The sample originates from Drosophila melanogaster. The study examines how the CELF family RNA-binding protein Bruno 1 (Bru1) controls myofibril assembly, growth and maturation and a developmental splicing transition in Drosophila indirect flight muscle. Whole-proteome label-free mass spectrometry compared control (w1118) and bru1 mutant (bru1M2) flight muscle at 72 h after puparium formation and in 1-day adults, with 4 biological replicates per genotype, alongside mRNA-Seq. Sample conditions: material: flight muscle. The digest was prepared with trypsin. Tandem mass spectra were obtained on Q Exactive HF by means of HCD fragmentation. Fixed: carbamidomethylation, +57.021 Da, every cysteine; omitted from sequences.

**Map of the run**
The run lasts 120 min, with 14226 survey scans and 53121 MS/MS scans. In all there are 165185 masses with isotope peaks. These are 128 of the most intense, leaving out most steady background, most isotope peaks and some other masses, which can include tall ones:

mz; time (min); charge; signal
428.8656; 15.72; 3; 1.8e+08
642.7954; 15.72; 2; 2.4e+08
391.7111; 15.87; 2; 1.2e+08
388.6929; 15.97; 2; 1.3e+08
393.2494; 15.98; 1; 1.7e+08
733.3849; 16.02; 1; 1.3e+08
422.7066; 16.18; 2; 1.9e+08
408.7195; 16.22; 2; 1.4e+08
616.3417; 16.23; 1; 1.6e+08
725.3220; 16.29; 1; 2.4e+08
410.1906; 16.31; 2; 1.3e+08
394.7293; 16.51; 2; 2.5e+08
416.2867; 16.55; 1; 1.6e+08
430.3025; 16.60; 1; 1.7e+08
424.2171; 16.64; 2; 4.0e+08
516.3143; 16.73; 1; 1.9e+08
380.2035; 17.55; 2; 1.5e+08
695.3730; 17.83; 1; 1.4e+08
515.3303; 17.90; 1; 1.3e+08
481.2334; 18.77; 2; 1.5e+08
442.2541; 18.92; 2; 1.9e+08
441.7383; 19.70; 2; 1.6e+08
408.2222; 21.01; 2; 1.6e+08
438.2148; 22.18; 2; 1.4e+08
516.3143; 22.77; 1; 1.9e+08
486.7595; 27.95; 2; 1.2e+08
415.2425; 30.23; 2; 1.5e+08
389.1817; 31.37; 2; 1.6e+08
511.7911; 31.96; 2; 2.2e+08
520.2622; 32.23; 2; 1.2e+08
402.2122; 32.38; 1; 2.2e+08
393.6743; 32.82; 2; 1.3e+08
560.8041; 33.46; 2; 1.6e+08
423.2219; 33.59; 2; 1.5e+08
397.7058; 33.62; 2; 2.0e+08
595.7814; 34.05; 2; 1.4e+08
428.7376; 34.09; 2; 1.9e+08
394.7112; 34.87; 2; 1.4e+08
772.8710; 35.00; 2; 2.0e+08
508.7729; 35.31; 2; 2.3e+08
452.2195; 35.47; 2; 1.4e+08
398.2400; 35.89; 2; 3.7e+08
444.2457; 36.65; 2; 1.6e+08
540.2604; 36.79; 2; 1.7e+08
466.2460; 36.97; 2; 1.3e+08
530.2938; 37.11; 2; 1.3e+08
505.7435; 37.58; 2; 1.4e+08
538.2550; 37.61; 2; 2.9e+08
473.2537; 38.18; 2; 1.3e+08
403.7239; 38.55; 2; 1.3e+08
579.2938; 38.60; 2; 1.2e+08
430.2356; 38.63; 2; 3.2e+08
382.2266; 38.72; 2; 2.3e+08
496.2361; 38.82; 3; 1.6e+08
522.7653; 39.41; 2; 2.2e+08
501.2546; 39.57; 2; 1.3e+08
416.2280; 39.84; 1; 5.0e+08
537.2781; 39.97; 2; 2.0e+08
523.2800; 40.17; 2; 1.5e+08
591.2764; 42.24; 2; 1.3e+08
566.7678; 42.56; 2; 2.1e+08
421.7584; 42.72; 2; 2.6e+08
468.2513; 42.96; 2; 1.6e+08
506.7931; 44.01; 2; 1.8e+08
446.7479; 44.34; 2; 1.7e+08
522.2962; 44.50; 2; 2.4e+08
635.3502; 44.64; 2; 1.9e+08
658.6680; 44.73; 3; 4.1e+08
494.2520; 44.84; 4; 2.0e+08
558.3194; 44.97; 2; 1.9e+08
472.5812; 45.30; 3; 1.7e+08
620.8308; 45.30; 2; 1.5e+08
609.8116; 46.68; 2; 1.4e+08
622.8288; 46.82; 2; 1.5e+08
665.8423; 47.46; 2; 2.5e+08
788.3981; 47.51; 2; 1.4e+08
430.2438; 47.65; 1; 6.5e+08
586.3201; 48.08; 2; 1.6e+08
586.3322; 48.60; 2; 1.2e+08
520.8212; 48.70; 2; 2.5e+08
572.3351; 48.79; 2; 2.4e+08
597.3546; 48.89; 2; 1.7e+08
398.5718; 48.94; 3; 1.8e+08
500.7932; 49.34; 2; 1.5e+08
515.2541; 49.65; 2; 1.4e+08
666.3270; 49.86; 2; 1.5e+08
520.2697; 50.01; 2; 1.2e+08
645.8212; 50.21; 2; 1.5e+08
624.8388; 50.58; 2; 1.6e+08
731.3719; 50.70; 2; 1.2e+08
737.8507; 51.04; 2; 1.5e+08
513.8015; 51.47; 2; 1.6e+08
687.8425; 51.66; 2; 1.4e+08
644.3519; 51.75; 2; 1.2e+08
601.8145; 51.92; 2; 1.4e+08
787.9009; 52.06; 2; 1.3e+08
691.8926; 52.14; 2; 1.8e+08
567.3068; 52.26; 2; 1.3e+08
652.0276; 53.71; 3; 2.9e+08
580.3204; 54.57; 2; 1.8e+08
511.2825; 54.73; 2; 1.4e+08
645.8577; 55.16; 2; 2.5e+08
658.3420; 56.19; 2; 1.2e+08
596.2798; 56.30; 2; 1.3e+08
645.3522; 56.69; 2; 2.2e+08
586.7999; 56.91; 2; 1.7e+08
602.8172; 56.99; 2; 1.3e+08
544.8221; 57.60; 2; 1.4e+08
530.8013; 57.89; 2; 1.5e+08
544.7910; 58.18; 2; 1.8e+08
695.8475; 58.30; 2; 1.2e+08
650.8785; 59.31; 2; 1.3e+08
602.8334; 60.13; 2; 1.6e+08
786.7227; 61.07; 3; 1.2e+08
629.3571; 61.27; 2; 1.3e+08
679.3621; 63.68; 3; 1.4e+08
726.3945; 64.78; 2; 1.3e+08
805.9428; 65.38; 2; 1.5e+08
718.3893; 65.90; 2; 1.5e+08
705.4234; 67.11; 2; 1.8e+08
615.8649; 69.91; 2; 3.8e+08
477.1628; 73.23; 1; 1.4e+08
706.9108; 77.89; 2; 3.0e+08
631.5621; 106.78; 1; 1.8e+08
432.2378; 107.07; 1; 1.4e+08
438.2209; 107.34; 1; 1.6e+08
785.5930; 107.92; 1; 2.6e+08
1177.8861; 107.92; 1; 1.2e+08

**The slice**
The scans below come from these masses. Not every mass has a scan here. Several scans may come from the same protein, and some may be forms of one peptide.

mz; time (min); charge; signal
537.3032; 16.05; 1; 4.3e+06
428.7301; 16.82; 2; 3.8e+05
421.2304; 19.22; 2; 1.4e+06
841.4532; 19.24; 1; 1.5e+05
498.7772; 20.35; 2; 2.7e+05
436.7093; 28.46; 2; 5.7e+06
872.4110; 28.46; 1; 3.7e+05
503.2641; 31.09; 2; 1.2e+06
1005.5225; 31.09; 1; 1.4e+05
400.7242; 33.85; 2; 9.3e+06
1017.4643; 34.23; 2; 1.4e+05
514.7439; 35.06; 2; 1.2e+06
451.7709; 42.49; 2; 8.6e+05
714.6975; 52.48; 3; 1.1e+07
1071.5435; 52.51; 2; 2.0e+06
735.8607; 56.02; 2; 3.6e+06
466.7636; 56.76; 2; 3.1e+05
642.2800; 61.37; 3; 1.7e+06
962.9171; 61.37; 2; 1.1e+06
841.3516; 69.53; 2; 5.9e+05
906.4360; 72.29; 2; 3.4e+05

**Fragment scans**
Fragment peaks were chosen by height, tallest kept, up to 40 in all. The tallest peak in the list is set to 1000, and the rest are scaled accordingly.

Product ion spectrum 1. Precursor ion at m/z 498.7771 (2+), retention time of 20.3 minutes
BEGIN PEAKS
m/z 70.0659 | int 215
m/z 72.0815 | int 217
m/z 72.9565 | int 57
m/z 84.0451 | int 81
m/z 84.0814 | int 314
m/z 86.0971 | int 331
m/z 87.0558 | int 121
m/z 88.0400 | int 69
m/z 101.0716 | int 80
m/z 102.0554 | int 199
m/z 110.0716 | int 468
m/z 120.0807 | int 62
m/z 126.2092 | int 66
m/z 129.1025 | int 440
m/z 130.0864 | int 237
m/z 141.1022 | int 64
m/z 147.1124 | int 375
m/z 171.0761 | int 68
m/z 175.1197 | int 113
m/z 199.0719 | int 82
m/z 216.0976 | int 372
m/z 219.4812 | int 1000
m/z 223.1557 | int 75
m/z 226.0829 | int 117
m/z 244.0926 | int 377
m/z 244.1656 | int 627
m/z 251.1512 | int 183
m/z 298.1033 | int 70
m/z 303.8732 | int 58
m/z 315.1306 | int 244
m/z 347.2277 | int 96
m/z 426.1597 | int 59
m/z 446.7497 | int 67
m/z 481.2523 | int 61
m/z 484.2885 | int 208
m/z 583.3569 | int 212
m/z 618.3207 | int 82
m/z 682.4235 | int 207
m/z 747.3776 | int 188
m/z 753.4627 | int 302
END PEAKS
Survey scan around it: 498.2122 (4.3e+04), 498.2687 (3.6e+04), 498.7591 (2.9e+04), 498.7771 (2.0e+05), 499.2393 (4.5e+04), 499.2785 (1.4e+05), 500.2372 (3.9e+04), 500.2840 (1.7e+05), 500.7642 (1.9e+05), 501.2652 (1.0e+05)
Candidate: NEAVVHTVK
Estimated confidence: 0.99
Protein: Hemolectin (Hml, Q9U5D0)
Peak labels: Imm-V (72.0815) | Imm-E-H2O (84.0451) | Imm-K-NH3 (84.0814) | a(1) (87.0558) | Imm-E (102.0554) | Imm-H (110.0716) | y(1)-H2O (129.1025) | y(1)-NH3 (130.0864) | y(1) (147.1124) | a(2) (216.0976) | b(2)-H2O (226.0829) | b(2) (244.0926) | b(3)-NH3 (298.1033) | b(3) (315.1306) | y(3) (347.2277) | y(4) (484.2885) | y(5) (583.3569) | y(6) (682.4235) | y(7) (753.4627)

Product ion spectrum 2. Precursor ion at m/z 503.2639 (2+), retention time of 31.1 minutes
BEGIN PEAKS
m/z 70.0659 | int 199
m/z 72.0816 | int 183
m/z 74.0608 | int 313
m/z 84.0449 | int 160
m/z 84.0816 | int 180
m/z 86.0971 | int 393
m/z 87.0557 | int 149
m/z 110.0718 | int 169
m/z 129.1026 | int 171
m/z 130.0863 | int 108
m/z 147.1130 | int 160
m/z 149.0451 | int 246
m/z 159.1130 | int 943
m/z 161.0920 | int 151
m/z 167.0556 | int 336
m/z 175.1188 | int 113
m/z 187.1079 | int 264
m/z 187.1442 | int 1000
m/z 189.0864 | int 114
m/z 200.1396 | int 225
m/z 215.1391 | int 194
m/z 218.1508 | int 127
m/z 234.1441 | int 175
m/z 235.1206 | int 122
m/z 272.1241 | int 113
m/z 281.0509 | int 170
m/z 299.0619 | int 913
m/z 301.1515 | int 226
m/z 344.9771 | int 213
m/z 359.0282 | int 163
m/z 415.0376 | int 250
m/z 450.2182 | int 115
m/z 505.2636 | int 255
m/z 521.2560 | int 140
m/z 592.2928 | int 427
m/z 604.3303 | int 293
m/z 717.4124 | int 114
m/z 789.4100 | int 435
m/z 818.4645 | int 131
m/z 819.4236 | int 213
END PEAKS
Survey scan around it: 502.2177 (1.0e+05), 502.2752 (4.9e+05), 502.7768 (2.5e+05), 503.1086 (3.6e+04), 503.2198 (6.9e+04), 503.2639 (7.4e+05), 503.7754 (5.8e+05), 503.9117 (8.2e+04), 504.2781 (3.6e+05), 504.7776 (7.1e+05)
Candidate: SVNIAASESK
Estimated confidence: 0.99
Protein: palmitoyl-protein hydrolase (Dmel\CG6567, Q9VGV9)
Peak labels: Imm-V (72.0816) | Imm-E-H2O (84.0449) | Imm-K-NH3 (84.0816) | Imm-L/I (86.0971) | Imm-N (87.0557) | y(1)-H2O (129.1026) | y(1)-NH3 (130.0863) | y(1) (147.1130) | a(2) (159.1130) | b(2) (187.1079) | y(2) (234.1441) | b(3) (301.1515) | y(4) (450.2182) | y(5) (521.2560) | y(6) (592.2928) | y(8) (819.4236)

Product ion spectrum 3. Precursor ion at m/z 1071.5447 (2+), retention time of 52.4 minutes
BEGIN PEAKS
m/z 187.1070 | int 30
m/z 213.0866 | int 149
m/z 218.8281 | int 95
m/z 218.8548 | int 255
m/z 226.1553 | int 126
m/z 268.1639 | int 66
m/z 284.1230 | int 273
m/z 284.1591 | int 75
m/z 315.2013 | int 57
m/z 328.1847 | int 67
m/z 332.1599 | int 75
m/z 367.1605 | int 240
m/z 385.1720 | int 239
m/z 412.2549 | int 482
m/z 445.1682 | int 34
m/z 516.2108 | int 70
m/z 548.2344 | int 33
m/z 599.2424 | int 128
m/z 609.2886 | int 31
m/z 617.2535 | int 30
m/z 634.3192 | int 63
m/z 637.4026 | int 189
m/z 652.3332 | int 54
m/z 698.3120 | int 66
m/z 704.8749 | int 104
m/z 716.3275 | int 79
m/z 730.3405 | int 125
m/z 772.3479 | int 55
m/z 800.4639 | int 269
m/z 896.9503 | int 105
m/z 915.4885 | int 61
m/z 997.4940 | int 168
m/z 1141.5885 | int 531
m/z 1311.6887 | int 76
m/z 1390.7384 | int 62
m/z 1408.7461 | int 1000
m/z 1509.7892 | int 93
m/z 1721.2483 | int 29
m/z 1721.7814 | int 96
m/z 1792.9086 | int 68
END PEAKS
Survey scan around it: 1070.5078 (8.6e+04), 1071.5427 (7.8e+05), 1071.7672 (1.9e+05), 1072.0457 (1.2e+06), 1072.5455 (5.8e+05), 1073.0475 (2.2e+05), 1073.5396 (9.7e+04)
Candidate: VSYPDATPGLPEDYPKPPAK
Estimated confidence: 0.99
Protein: NADH dehydrogenase [ubiquinone] 1 alpha subcomplex subunit 8 (CG3683-RA, B3DML8)
Peak labels: b(2) (187.1070) | int. PD (213.0866) | int. PK (226.1553) | int. PGL (268.1639) | int. PDA (284.1230) | y(3) (315.2013) | b(3)-H2O (332.1599) | int. PDAT (385.1720) | y(4) (412.2549) | int. PGLPED (609.2886) | y(6) (637.4026) | y(13)²⁺ (704.8749) | b(7)-H2O (716.3275) | int. PEDYPK (730.3405) | y(7) (800.4639) | y(17)²⁺ (896.9503) | y(8) (915.4885) | y(10) (1141.5885) | y(12) (1311.6887) | y(13)-H2O (1390.7384) | y(13) (1408.7461) | y(14) (1509.7892) | y(17) (1792.9086)

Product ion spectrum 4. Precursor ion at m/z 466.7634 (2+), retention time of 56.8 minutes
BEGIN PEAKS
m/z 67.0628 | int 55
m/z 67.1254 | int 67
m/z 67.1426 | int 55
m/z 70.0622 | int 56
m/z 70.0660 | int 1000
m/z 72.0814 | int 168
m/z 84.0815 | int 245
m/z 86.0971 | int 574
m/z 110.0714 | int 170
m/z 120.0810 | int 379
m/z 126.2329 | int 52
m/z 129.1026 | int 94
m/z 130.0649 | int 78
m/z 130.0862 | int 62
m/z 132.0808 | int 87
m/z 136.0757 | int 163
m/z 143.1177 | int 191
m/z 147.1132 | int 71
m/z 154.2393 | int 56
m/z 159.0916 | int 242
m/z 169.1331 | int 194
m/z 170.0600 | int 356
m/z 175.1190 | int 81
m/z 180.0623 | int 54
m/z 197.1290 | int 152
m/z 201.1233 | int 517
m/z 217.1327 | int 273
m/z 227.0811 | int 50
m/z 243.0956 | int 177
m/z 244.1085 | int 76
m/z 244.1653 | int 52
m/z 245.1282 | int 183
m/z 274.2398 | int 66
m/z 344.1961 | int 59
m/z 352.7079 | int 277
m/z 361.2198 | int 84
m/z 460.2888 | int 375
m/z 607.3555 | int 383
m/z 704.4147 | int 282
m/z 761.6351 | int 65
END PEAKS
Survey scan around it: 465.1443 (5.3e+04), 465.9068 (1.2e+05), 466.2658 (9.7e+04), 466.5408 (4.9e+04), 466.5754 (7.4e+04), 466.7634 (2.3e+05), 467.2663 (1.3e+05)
Candidate: DLPFVVSR
Estimated confidence: 0.98
Protein: Carbohydrate kinase PfkB domain-containing protein (Dmel\CG2794, Q9VPR3)
Peak labels: Imm-P (70.0660) | Imm-V (72.0814) | Imm-L/I (86.0971) | Imm-F (120.0810) | y(1) (175.1190) | a(2) (201.1233) | y(2)-NH3 (245.1282) | y(3)-NH3 (344.1961) | y(6)²⁺ (352.7079) | y(3) (361.2198) | y(4) (460.2888) | y(5) (607.3555) | y(6) (704.4147)

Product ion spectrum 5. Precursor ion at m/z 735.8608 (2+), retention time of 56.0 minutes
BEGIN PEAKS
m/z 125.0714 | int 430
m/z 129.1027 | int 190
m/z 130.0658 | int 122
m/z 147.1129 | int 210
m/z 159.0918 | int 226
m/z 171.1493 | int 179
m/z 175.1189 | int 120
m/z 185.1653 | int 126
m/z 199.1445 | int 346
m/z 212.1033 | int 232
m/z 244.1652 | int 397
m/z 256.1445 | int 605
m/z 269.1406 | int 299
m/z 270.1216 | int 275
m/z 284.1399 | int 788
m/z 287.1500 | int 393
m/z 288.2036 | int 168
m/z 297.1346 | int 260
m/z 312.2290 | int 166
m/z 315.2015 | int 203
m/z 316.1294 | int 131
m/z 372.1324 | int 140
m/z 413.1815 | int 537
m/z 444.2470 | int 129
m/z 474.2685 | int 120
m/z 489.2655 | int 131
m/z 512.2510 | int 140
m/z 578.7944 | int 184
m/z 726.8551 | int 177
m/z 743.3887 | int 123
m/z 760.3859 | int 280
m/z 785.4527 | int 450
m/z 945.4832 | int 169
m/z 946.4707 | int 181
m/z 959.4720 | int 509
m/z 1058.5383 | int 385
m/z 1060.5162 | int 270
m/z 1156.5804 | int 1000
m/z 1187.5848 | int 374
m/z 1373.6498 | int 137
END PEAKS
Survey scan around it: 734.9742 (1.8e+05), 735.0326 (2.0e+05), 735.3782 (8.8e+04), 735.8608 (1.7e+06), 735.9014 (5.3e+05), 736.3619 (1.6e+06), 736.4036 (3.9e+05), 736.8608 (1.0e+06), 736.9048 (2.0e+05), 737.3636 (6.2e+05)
Candidate: QWPNCPTIGEIR
Estimated confidence: 0.95
Protein: Cathepsin B, isoform A (CtsB, Q9VY87)
Peak labels: Imm-W (159.0918) | y(1) (175.1189) | a(2) (287.1500) | y(2) (288.2036) | b(2)-H2O (297.1346) | int. PNC (372.1324) | y(4) (474.2685) | y(10)²⁺ (578.7944) | precursor-H2O²⁺ (726.8551) | y(7) (785.4527) | y(8) (945.4832) | y(10) (1156.5804)
Apparently also in the isolation window: PWEVSEDALEAPK, 2+, precursor 735.86. Ions: y(1) (147.1129) | y(2) (244.1652) | b(2) (284.1399) | y(3) (315.2015) | b(3) (413.1815) | y(4) (444.2470) | b(4) (512.2510) | y(9) (959.4720) | y(10) (1058.5383) | y(11) (1187.5848)

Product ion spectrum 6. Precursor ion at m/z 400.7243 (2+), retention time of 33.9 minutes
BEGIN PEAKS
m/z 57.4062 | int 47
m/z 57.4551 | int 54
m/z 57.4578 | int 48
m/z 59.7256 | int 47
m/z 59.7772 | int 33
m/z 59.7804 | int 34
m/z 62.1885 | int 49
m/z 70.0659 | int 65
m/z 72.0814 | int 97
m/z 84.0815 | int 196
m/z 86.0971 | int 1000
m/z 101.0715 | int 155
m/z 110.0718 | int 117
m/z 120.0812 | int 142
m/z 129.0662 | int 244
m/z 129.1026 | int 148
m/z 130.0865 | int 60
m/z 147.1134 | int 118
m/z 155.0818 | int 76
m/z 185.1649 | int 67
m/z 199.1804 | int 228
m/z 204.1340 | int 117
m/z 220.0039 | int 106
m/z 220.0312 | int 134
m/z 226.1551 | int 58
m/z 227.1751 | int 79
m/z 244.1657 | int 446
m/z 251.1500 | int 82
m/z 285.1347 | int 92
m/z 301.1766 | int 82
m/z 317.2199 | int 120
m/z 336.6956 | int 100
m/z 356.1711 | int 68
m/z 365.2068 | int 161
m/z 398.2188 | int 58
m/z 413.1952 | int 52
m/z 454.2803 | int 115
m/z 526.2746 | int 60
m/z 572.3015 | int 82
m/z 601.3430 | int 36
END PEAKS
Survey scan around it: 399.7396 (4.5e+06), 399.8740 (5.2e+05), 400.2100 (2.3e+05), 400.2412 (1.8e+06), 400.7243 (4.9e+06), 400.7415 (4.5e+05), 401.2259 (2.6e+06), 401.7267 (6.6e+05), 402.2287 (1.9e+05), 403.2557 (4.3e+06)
Candidate: AGAFHLGK
Estimated confidence: 0.99
Protein: NADH dehydrogenase [ubiquinone] 1 alpha subcomplex subunit 8 (CG3683-RA, B3DML8)
Peak labels: Imm-K-NH3 (84.0815) | Imm-L/I (86.0971) | a(2) (101.0715) | Imm-H (110.0718) | Imm-F (120.0812) | b(2) (129.0662) | y(1)-H2O (129.1026) | y(1)-NH3 (130.0865) | y(1) (147.1134) | y(2) (204.1340) | int. HL (251.1500) | int. FH (285.1347) | y(5)²⁺ (301.1766) | y(3) (317.2199) | y(6)²⁺ (336.6956) | int. AFH (356.1711) | y(7)²⁺ (365.2068) | int. FHL (398.2188) | int. GAFH (413.1952) | y(4) (454.2803) | y(5) (601.3430)

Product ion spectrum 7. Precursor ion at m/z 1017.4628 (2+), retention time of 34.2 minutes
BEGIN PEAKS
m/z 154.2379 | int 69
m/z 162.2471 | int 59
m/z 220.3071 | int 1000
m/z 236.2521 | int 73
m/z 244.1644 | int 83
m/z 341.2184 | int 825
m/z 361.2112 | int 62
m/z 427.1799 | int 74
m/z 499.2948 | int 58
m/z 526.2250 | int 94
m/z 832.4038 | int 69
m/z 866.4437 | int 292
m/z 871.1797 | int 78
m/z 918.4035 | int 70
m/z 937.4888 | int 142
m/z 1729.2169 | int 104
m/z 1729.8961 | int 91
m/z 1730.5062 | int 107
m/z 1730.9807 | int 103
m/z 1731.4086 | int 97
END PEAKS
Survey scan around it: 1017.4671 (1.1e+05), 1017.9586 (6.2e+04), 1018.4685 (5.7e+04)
Candidate: PEAEQQNDANAPAGAGGDPPK
Estimated confidence: 0.90
Protein: Valine--tRNA ligase (Aats-val-RA, T2GFI6)
Peak labels: y(2) (244.1644) | y(3) (341.2184) | b(4) (427.1799) | y(10) (866.4437) | y(11) (937.4888)

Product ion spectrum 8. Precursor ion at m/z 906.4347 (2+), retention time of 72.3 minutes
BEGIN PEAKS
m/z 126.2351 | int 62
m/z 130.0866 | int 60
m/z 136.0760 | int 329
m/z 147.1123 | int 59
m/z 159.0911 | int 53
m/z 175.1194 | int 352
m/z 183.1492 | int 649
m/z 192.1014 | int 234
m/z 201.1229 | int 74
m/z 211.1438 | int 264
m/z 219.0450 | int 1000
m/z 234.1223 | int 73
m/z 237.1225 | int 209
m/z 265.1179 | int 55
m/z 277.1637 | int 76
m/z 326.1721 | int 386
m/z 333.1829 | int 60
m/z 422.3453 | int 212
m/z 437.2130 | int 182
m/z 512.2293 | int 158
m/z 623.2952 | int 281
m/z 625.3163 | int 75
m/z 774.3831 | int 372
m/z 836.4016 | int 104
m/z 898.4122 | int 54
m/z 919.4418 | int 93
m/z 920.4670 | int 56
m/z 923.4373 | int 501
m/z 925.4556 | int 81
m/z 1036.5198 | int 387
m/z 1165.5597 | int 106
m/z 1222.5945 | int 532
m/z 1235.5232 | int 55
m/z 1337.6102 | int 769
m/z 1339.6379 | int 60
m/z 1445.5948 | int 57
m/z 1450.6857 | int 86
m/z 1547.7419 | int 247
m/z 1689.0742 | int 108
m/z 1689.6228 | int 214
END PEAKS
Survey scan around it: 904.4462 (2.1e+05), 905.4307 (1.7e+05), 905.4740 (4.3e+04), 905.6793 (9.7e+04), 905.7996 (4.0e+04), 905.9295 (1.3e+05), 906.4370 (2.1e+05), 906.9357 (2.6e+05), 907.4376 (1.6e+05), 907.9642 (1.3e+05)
Candidate: YTPLDGELSNVWFDR
Estimated confidence: 0.99
Protein: palmitoyl-protein hydrolase (Dmel\CG6567, Q9VGV9)
Peak labels: Imm-Y (136.0760) | Imm-W (159.0911) | y(1) (175.1194) | int. PL-CO (183.1492) | int. LS (201.1229) | int. PL (211.1438) | a(2) (237.1225) | b(2) (265.1179) | int. PLD (326.1721) | y(3) (437.2130) | y(4) (623.2952) | int. PLDGEL (625.3163) | y(13)²⁺ (774.3831) | y(6) (836.4016) | y(7) (923.4373) | y(8) (1036.5198) | y(9) (1165.5597) | y(10) (1222.5945) | y(11) (1337.6102) | y(12) (1450.6857) | y(13) (1547.7419)

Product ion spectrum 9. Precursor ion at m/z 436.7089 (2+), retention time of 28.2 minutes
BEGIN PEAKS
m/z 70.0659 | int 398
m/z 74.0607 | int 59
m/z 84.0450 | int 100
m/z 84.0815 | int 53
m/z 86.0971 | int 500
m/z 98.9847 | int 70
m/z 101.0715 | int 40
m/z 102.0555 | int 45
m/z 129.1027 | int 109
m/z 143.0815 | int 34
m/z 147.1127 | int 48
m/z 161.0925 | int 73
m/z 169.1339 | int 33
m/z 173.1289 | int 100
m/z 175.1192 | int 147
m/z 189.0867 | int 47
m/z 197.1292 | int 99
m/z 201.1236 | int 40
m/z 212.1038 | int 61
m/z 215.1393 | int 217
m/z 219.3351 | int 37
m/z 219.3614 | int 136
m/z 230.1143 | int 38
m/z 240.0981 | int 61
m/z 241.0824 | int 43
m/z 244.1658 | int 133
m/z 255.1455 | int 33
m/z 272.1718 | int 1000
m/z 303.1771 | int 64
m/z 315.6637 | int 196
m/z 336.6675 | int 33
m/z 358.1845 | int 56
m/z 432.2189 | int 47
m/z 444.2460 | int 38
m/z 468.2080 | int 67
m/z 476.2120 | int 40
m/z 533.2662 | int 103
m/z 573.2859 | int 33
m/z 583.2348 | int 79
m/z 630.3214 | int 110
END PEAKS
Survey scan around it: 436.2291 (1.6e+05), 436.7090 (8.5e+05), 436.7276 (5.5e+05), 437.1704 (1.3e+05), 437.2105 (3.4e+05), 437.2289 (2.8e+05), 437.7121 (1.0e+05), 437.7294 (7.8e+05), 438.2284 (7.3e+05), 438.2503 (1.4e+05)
Candidate: QELDDPR
Estimated confidence: 0.90
Protein: NADH dehydrogenase [ubiquinone] 1 alpha subcomplex subunit 8 (CG3683-RA, B3DML8)
Peak labels: Imm-P (70.0659) | Imm-E-H2O (84.0450) | Imm-L/I (86.0971) | a(1) (101.0715) | Imm-E (102.0555) | y(1) (175.1192) | a(2) (230.1143) | b(2)-H2O (240.0981) | b(2)-NH3 (241.0824) | y(2)-NH3 (255.1455) | y(2) (272.1718) | b(4)-H2O (468.2080) | b(5)-H2O (583.2348)

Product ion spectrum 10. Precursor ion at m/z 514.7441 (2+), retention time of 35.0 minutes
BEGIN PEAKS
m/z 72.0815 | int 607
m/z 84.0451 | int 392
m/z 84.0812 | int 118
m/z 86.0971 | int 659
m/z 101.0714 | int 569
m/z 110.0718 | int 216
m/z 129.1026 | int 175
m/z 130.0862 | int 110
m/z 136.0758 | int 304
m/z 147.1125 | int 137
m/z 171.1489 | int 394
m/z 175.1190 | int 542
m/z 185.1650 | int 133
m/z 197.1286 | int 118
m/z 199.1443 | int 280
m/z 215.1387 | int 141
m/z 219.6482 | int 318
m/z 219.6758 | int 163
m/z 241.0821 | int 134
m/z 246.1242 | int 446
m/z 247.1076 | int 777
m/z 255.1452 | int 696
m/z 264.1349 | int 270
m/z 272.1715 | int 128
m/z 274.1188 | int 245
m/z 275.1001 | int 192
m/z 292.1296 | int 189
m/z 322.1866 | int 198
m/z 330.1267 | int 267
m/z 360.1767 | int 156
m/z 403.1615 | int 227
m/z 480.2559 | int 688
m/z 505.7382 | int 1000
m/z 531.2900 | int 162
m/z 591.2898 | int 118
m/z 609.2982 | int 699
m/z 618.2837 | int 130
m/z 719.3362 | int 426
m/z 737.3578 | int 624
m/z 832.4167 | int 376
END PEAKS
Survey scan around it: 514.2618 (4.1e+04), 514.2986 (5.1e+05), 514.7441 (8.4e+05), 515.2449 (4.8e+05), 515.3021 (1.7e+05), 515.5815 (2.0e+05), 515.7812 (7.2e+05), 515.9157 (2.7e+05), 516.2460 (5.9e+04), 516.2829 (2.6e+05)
Candidate: QYQEGTFR
Estimated confidence: 0.99
Protein: Phospholipase A2 (sPLA2, Q6AWR6)
Peak labels: Imm-E-H2O (84.0451) | a(1) (101.0714) | Imm-Y (136.0758) | y(1) (175.1190) | a(2) (264.1349) | b(2)-H2O (274.1188) | b(2)-NH3 (275.1001) | b(2) (292.1296) | y(2) (322.1866) | y(6)-H2O²⁺ (360.1767) | b(3)-NH3 (403.1615) | y(4) (480.2559) | precursor-H2O²⁺ (505.7382) | y(5)-H2O (591.2898) | y(5) (609.2982) | y(6) (737.3578)

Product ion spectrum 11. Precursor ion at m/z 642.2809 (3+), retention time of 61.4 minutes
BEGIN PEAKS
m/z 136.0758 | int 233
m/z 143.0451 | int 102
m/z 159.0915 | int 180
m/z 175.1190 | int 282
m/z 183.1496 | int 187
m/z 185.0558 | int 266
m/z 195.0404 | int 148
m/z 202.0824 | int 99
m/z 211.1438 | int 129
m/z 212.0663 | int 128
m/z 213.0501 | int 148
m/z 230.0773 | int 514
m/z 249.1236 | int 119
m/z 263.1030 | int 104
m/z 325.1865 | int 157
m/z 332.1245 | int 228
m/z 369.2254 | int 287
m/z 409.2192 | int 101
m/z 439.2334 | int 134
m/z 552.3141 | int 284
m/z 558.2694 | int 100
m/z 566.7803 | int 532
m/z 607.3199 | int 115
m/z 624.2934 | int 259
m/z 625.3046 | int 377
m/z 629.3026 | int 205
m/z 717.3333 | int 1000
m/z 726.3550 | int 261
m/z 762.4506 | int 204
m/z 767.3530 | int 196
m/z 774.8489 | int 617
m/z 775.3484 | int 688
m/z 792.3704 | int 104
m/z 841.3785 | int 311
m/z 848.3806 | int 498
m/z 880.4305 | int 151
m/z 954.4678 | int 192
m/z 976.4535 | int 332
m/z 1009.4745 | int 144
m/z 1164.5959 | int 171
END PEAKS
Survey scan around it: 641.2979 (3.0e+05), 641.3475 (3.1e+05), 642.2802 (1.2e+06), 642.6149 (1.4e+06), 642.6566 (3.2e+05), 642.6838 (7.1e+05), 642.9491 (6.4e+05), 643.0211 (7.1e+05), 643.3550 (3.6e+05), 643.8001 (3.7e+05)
Candidate: DNFDWDRPSYGYFSR
Estimated confidence: 0.99
Protein: NADH dehydrogenase [ubiquinone] 1 alpha subcomplex subunit 8 (CG3683-RA, B3DML8)
Peak labels: Imm-Y (136.0758) | Imm-W (159.0915) | y(1) (175.1190) | a(2) (202.0824) | b(2)-H2O (212.0663) | b(2)-NH3 (213.0501) | b(2) (230.0773) | int. FD (263.1030) | y(3) (409.2192) | y(9)-NH3²⁺ (558.2694) | y(9)²⁺ (566.7803) | y(10)²⁺ (624.2934) | y(5) (629.3026) | y(11)²⁺ (717.3333) | y(12)²⁺ (774.8489) | y(6)-NH3 (775.3484) | y(6) (792.3704) | y(13)²⁺ (848.3806) | y(8) (976.4535)

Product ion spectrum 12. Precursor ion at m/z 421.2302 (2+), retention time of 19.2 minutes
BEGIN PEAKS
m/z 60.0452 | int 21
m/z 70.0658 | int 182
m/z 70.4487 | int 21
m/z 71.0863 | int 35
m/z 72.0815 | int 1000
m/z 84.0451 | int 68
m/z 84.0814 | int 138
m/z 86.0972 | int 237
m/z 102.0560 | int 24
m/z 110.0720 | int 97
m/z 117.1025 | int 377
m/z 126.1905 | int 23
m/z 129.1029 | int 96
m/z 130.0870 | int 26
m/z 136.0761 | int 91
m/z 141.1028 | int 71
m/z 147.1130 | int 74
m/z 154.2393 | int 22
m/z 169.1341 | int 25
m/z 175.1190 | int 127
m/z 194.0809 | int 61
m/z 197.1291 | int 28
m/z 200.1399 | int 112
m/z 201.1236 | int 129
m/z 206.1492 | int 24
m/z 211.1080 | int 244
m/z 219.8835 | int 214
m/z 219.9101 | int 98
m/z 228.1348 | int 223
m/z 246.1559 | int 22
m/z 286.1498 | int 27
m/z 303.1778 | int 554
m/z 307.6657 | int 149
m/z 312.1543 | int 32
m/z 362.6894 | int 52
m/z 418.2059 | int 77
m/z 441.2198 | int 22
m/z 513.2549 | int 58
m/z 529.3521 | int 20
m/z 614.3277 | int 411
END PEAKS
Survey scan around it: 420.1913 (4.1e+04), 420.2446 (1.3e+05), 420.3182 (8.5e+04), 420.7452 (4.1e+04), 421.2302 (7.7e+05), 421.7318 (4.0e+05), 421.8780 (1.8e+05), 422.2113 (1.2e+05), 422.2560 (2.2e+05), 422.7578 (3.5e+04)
Candidate: VQPVDQR
Estimated confidence: 0.90
Protein: Elongin-B (EloB, O44226)
Peak labels: Imm-P (70.0658) | Imm-V (72.0815) | Imm-Q-NH3 (84.0451) | int. PV-CO (169.1341) | y(1) (175.1190) | int. PV (197.1291) | a(2) (200.1399) | b(2)-NH3 (211.1080) | b(2) (228.1348) | y(2)-NH3 (286.1498) | y(2) (303.1778) | y(5)²⁺ (307.6657) | int. PVD (312.1543) | y(6)-H2O²⁺ (362.6894) | y(3) (418.2059) | y(5) (614.3277)

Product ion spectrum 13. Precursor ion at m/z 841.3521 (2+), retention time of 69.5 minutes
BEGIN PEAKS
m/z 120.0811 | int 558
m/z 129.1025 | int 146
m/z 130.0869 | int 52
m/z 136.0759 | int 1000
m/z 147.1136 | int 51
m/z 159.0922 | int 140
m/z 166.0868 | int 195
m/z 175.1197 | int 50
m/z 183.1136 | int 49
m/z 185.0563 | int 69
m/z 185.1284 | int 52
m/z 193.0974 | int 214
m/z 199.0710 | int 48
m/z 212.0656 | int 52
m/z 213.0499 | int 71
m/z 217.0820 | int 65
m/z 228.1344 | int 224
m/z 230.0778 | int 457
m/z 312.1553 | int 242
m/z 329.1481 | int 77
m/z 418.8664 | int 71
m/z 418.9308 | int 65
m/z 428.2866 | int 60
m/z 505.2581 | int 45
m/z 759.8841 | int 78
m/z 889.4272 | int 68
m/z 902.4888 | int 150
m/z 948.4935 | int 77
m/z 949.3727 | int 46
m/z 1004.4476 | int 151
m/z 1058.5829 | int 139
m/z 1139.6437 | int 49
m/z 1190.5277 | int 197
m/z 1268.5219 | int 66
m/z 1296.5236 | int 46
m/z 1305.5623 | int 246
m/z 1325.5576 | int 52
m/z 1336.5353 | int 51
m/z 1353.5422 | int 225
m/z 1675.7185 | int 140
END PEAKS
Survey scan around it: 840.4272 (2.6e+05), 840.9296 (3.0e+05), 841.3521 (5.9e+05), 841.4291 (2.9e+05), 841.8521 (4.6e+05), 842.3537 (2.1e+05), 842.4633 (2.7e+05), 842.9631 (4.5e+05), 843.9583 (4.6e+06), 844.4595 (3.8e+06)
Candidate: DNFDWDRPSYGYF
Estimated confidence: 0.99
Protein: NADH dehydrogenase [ubiquinone] 1 alpha subcomplex subunit 8 (CG3683-RA, B3DML8)
Peak labels: Imm-F (120.0811) | Imm-Y (136.0759) | Imm-W (159.0922) | y(1) (166.0868) | b(2)-H2O (212.0656) | b(2)-NH3 (213.0499) | b(2) (230.0778) | y(2) (329.1481) | y(7) (889.4272) | b(7) (949.3727) | y(8) (1004.4476) | y(9) (1190.5277) | b(10) (1296.5236) | y(10) (1305.5623) | a(11) (1325.5576) | b(11)-NH3 (1336.5353) | b(11) (1353.5422)

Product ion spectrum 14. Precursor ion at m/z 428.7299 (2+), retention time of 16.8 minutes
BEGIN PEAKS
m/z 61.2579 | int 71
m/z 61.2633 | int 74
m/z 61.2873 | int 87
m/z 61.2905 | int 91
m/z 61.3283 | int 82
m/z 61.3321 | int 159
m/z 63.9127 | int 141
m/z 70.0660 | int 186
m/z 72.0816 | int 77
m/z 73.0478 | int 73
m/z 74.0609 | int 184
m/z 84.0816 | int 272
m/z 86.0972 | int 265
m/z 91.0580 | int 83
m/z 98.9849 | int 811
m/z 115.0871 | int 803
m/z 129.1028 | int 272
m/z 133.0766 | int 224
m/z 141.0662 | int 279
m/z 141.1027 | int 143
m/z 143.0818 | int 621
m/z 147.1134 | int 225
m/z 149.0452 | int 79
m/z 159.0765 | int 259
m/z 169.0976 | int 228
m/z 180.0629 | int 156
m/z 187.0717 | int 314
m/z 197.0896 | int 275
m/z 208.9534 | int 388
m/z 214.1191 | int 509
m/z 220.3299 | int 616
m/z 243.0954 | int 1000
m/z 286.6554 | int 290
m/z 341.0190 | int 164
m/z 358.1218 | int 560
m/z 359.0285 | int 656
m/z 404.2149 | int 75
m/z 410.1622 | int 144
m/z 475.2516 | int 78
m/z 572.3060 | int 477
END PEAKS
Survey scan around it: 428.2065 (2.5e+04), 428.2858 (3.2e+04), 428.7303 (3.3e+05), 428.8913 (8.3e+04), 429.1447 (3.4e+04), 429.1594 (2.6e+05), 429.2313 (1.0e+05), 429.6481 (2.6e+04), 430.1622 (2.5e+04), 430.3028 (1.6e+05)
Candidate: AAAAPAAGEK
Estimated confidence: 0.99
Protein: Valine--tRNA ligase (Aats-val-RA, T2GFI6)
Peak labels: Imm-P (70.0660) | Imm-K-NH3 (84.0816) | a(2) (115.0871) | y(1)-H2O (129.1028) | b(2) (143.0818) | y(1) (147.1134) | b(3) (214.1191) | y(6)²⁺ (286.6554) | y(4) (404.2149) | y(5) (475.2516) | y(6) (572.3060)

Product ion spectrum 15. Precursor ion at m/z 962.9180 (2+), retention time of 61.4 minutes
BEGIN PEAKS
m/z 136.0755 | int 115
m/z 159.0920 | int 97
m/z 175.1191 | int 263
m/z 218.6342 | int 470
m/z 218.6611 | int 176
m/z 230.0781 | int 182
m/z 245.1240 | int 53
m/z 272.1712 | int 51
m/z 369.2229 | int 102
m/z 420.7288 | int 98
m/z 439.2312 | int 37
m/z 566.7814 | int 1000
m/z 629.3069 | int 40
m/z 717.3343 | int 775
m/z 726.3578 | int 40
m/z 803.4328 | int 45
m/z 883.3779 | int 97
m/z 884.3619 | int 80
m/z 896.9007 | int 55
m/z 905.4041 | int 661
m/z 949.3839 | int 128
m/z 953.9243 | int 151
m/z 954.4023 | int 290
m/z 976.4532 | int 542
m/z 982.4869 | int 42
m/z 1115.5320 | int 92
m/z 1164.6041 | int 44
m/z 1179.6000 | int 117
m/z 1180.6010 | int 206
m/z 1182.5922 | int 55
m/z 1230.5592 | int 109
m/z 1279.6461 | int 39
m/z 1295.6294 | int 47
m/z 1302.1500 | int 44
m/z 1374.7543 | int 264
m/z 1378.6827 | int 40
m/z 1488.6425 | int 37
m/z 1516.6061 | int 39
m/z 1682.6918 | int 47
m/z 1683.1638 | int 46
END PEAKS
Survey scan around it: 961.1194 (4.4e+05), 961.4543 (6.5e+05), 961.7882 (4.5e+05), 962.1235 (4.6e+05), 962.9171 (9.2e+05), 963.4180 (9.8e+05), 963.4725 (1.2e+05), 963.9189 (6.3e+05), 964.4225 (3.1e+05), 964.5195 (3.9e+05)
Same neutral mass as scan 11, in a different charge state and at about the same time. Shared peaks include scan 11's b(2), y(1), y(5), y(8), y(9)²⁺ and y(11)²⁺.
Candidate: DNFDWDRPSYGYFSR
Estimated confidence: 0.99
Protein: NADH dehydrogenase [ubiquinone] 1 alpha subcomplex subunit 8 (CG3683-RA, B3DML8)
Peak labels: Imm-Y (136.0755) | Imm-W (159.0920) | y(1) (175.1191) | b(2) (230.0781) | y(2)-NH3 (245.1240) | y(9)²⁺ (566.7814) | y(5) (629.3069) | y(11)²⁺ (717.3343) | y(14)²⁺ (905.4041) | b(7) (949.3839) | precursor-NH3²⁺ (954.4023) | y(8) (976.4532) | y(9)-NH3 (1115.5320) | y(10)-NH3 (1230.5592) | b(12) (1516.6061)

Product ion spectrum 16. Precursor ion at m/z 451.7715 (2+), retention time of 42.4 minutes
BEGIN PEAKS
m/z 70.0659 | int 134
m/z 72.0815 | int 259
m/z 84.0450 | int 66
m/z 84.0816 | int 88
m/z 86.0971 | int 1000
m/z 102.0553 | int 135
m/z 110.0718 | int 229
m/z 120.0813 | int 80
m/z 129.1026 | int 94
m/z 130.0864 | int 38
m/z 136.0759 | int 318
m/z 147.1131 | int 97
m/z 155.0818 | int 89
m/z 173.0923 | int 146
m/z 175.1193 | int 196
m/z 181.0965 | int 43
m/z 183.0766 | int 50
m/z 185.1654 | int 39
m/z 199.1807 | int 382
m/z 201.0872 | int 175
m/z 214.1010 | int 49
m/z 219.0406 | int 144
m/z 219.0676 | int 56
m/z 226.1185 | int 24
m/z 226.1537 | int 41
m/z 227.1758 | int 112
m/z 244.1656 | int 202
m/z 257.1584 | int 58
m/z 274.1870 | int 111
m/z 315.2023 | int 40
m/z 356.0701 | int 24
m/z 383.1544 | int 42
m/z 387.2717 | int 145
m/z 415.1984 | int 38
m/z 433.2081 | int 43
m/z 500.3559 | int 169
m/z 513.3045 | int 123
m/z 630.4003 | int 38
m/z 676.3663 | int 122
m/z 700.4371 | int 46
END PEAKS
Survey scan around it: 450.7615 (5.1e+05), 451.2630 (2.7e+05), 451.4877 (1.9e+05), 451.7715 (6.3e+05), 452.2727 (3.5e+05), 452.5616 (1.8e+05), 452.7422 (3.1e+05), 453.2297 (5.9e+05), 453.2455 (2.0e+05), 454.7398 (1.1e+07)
Candidate: IIYPTAPK
Estimated confidence: 0.99
Protein: palmitoyl-protein hydrolase (Dmel\CG6567, Q9VGV9)
Peak labels: Imm-P (70.0659) | Imm-K-NH3 (84.0816) | Imm-L/I (86.0971) | y(1)-H2O (129.1026) | y(1)-NH3 (130.0864) | Imm-Y (136.0759) | y(1) (147.1131) | int. TA-H2O (155.0818) | int. TA (173.0923) | a(2) (199.1807) | y(2)-H2O (226.1537) | b(2) (227.1758) | y(2) (244.1656) | y(5)²⁺ (257.1584) | y(3) (315.2023) | int. YPTA (433.2081) | y(5) (513.3045) | y(6) (676.3663)

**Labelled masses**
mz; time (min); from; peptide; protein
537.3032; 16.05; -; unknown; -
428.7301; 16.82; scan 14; AAAAPAAGEK; Aats-val-RA
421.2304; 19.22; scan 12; VQPVDQR; EloB
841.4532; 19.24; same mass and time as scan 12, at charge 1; VQPVDQR; EloB
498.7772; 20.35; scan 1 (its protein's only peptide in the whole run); NEAVVHTVK; Hml (rests on one peptide)
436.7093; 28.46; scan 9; QELDDPR; NADH dehydrogenase [ubiquinone] 1 alpha subcomplex subunit 8 (B3DML8)
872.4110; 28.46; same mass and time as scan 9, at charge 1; QELDDPR; NADH dehydrogenase [ubiquinone] 1 alpha subcomplex subunit 8 (B3DML8)
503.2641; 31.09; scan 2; SVNIAASESK; palmitoyl-protein hydrolase (Q9VGV9)
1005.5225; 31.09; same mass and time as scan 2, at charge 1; SVNIAASESK; palmitoyl-protein hydrolase (Q9VGV9)
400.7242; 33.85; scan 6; AGAFHLGK; NADH dehydrogenase [ubiquinone] 1 alpha subcomplex subunit 8 (B3DML8)
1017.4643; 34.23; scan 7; PEAEQQNDANAPAGAGGDPPK; Aats-val-RA
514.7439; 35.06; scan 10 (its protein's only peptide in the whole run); QYQEGTFR; sPLA2 (rests on one peptide)
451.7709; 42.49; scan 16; IIYPTAPK; palmitoyl-protein hydrolase (Q9VGV9)
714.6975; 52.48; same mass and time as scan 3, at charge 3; VSYPDATPGLPEDYPKPPAK; NADH dehydrogenase [ubiquinone] 1 alpha subcomplex subunit 8 (B3DML8)
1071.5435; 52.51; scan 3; VSYPDATPGLPEDYPKPPAK; NADH dehydrogenase [ubiquinone] 1 alpha subcomplex subunit 8 (B3DML8)
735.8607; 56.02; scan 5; QWPNCPTIGEIR; CtsB
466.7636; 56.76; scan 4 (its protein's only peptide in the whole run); DLPFVVSR; Carbohydrate kinase PfkB domain-containing protein (Q9VPR3) (rests on one peptide)
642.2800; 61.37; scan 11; DNFDWDRPSYGYFSR; NADH dehydrogenase [ubiquinone] 1 alpha subcomplex subunit 8 (B3DML8)
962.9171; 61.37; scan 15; DNFDWDRPSYGYFSR; NADH dehydrogenase [ubiquinone] 1 alpha subcomplex subunit 8 (B3DML8)
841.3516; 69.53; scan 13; DNFDWDRPSYGYF; NADH dehydrogenase [ubiquinone] 1 alpha subcomplex subunit 8 (B3DML8)
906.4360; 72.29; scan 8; YTPLDGELSNVWFDR; palmitoyl-protein hydrolase (Q9VGV9)

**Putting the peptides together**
- Scans 2, 8 and 16: 3 peptides of palmitoyl-protein hydrolase (Dmel\CG6567, Q9VGV9). These scans cover residues 50-57, 60-74 and 76-85 of its 235 residues.
- Scans 3, 6, 9, 11, 13 and 15: 5 peptides of NADH dehydrogenase [ubiquinone] 1 alpha subcomplex subunit 8 (CG3683-RA, B3DML8). These scans cover residues 54-61, 75-81, 141-155 and 172-191 of its 200 residues.
- Scans 7 and 14: 2 peptides of Valine--tRNA ligase (Aats-val-RA, T2GFI6). These scans cover residues 2-22 and 48-57 of its 1049 residues.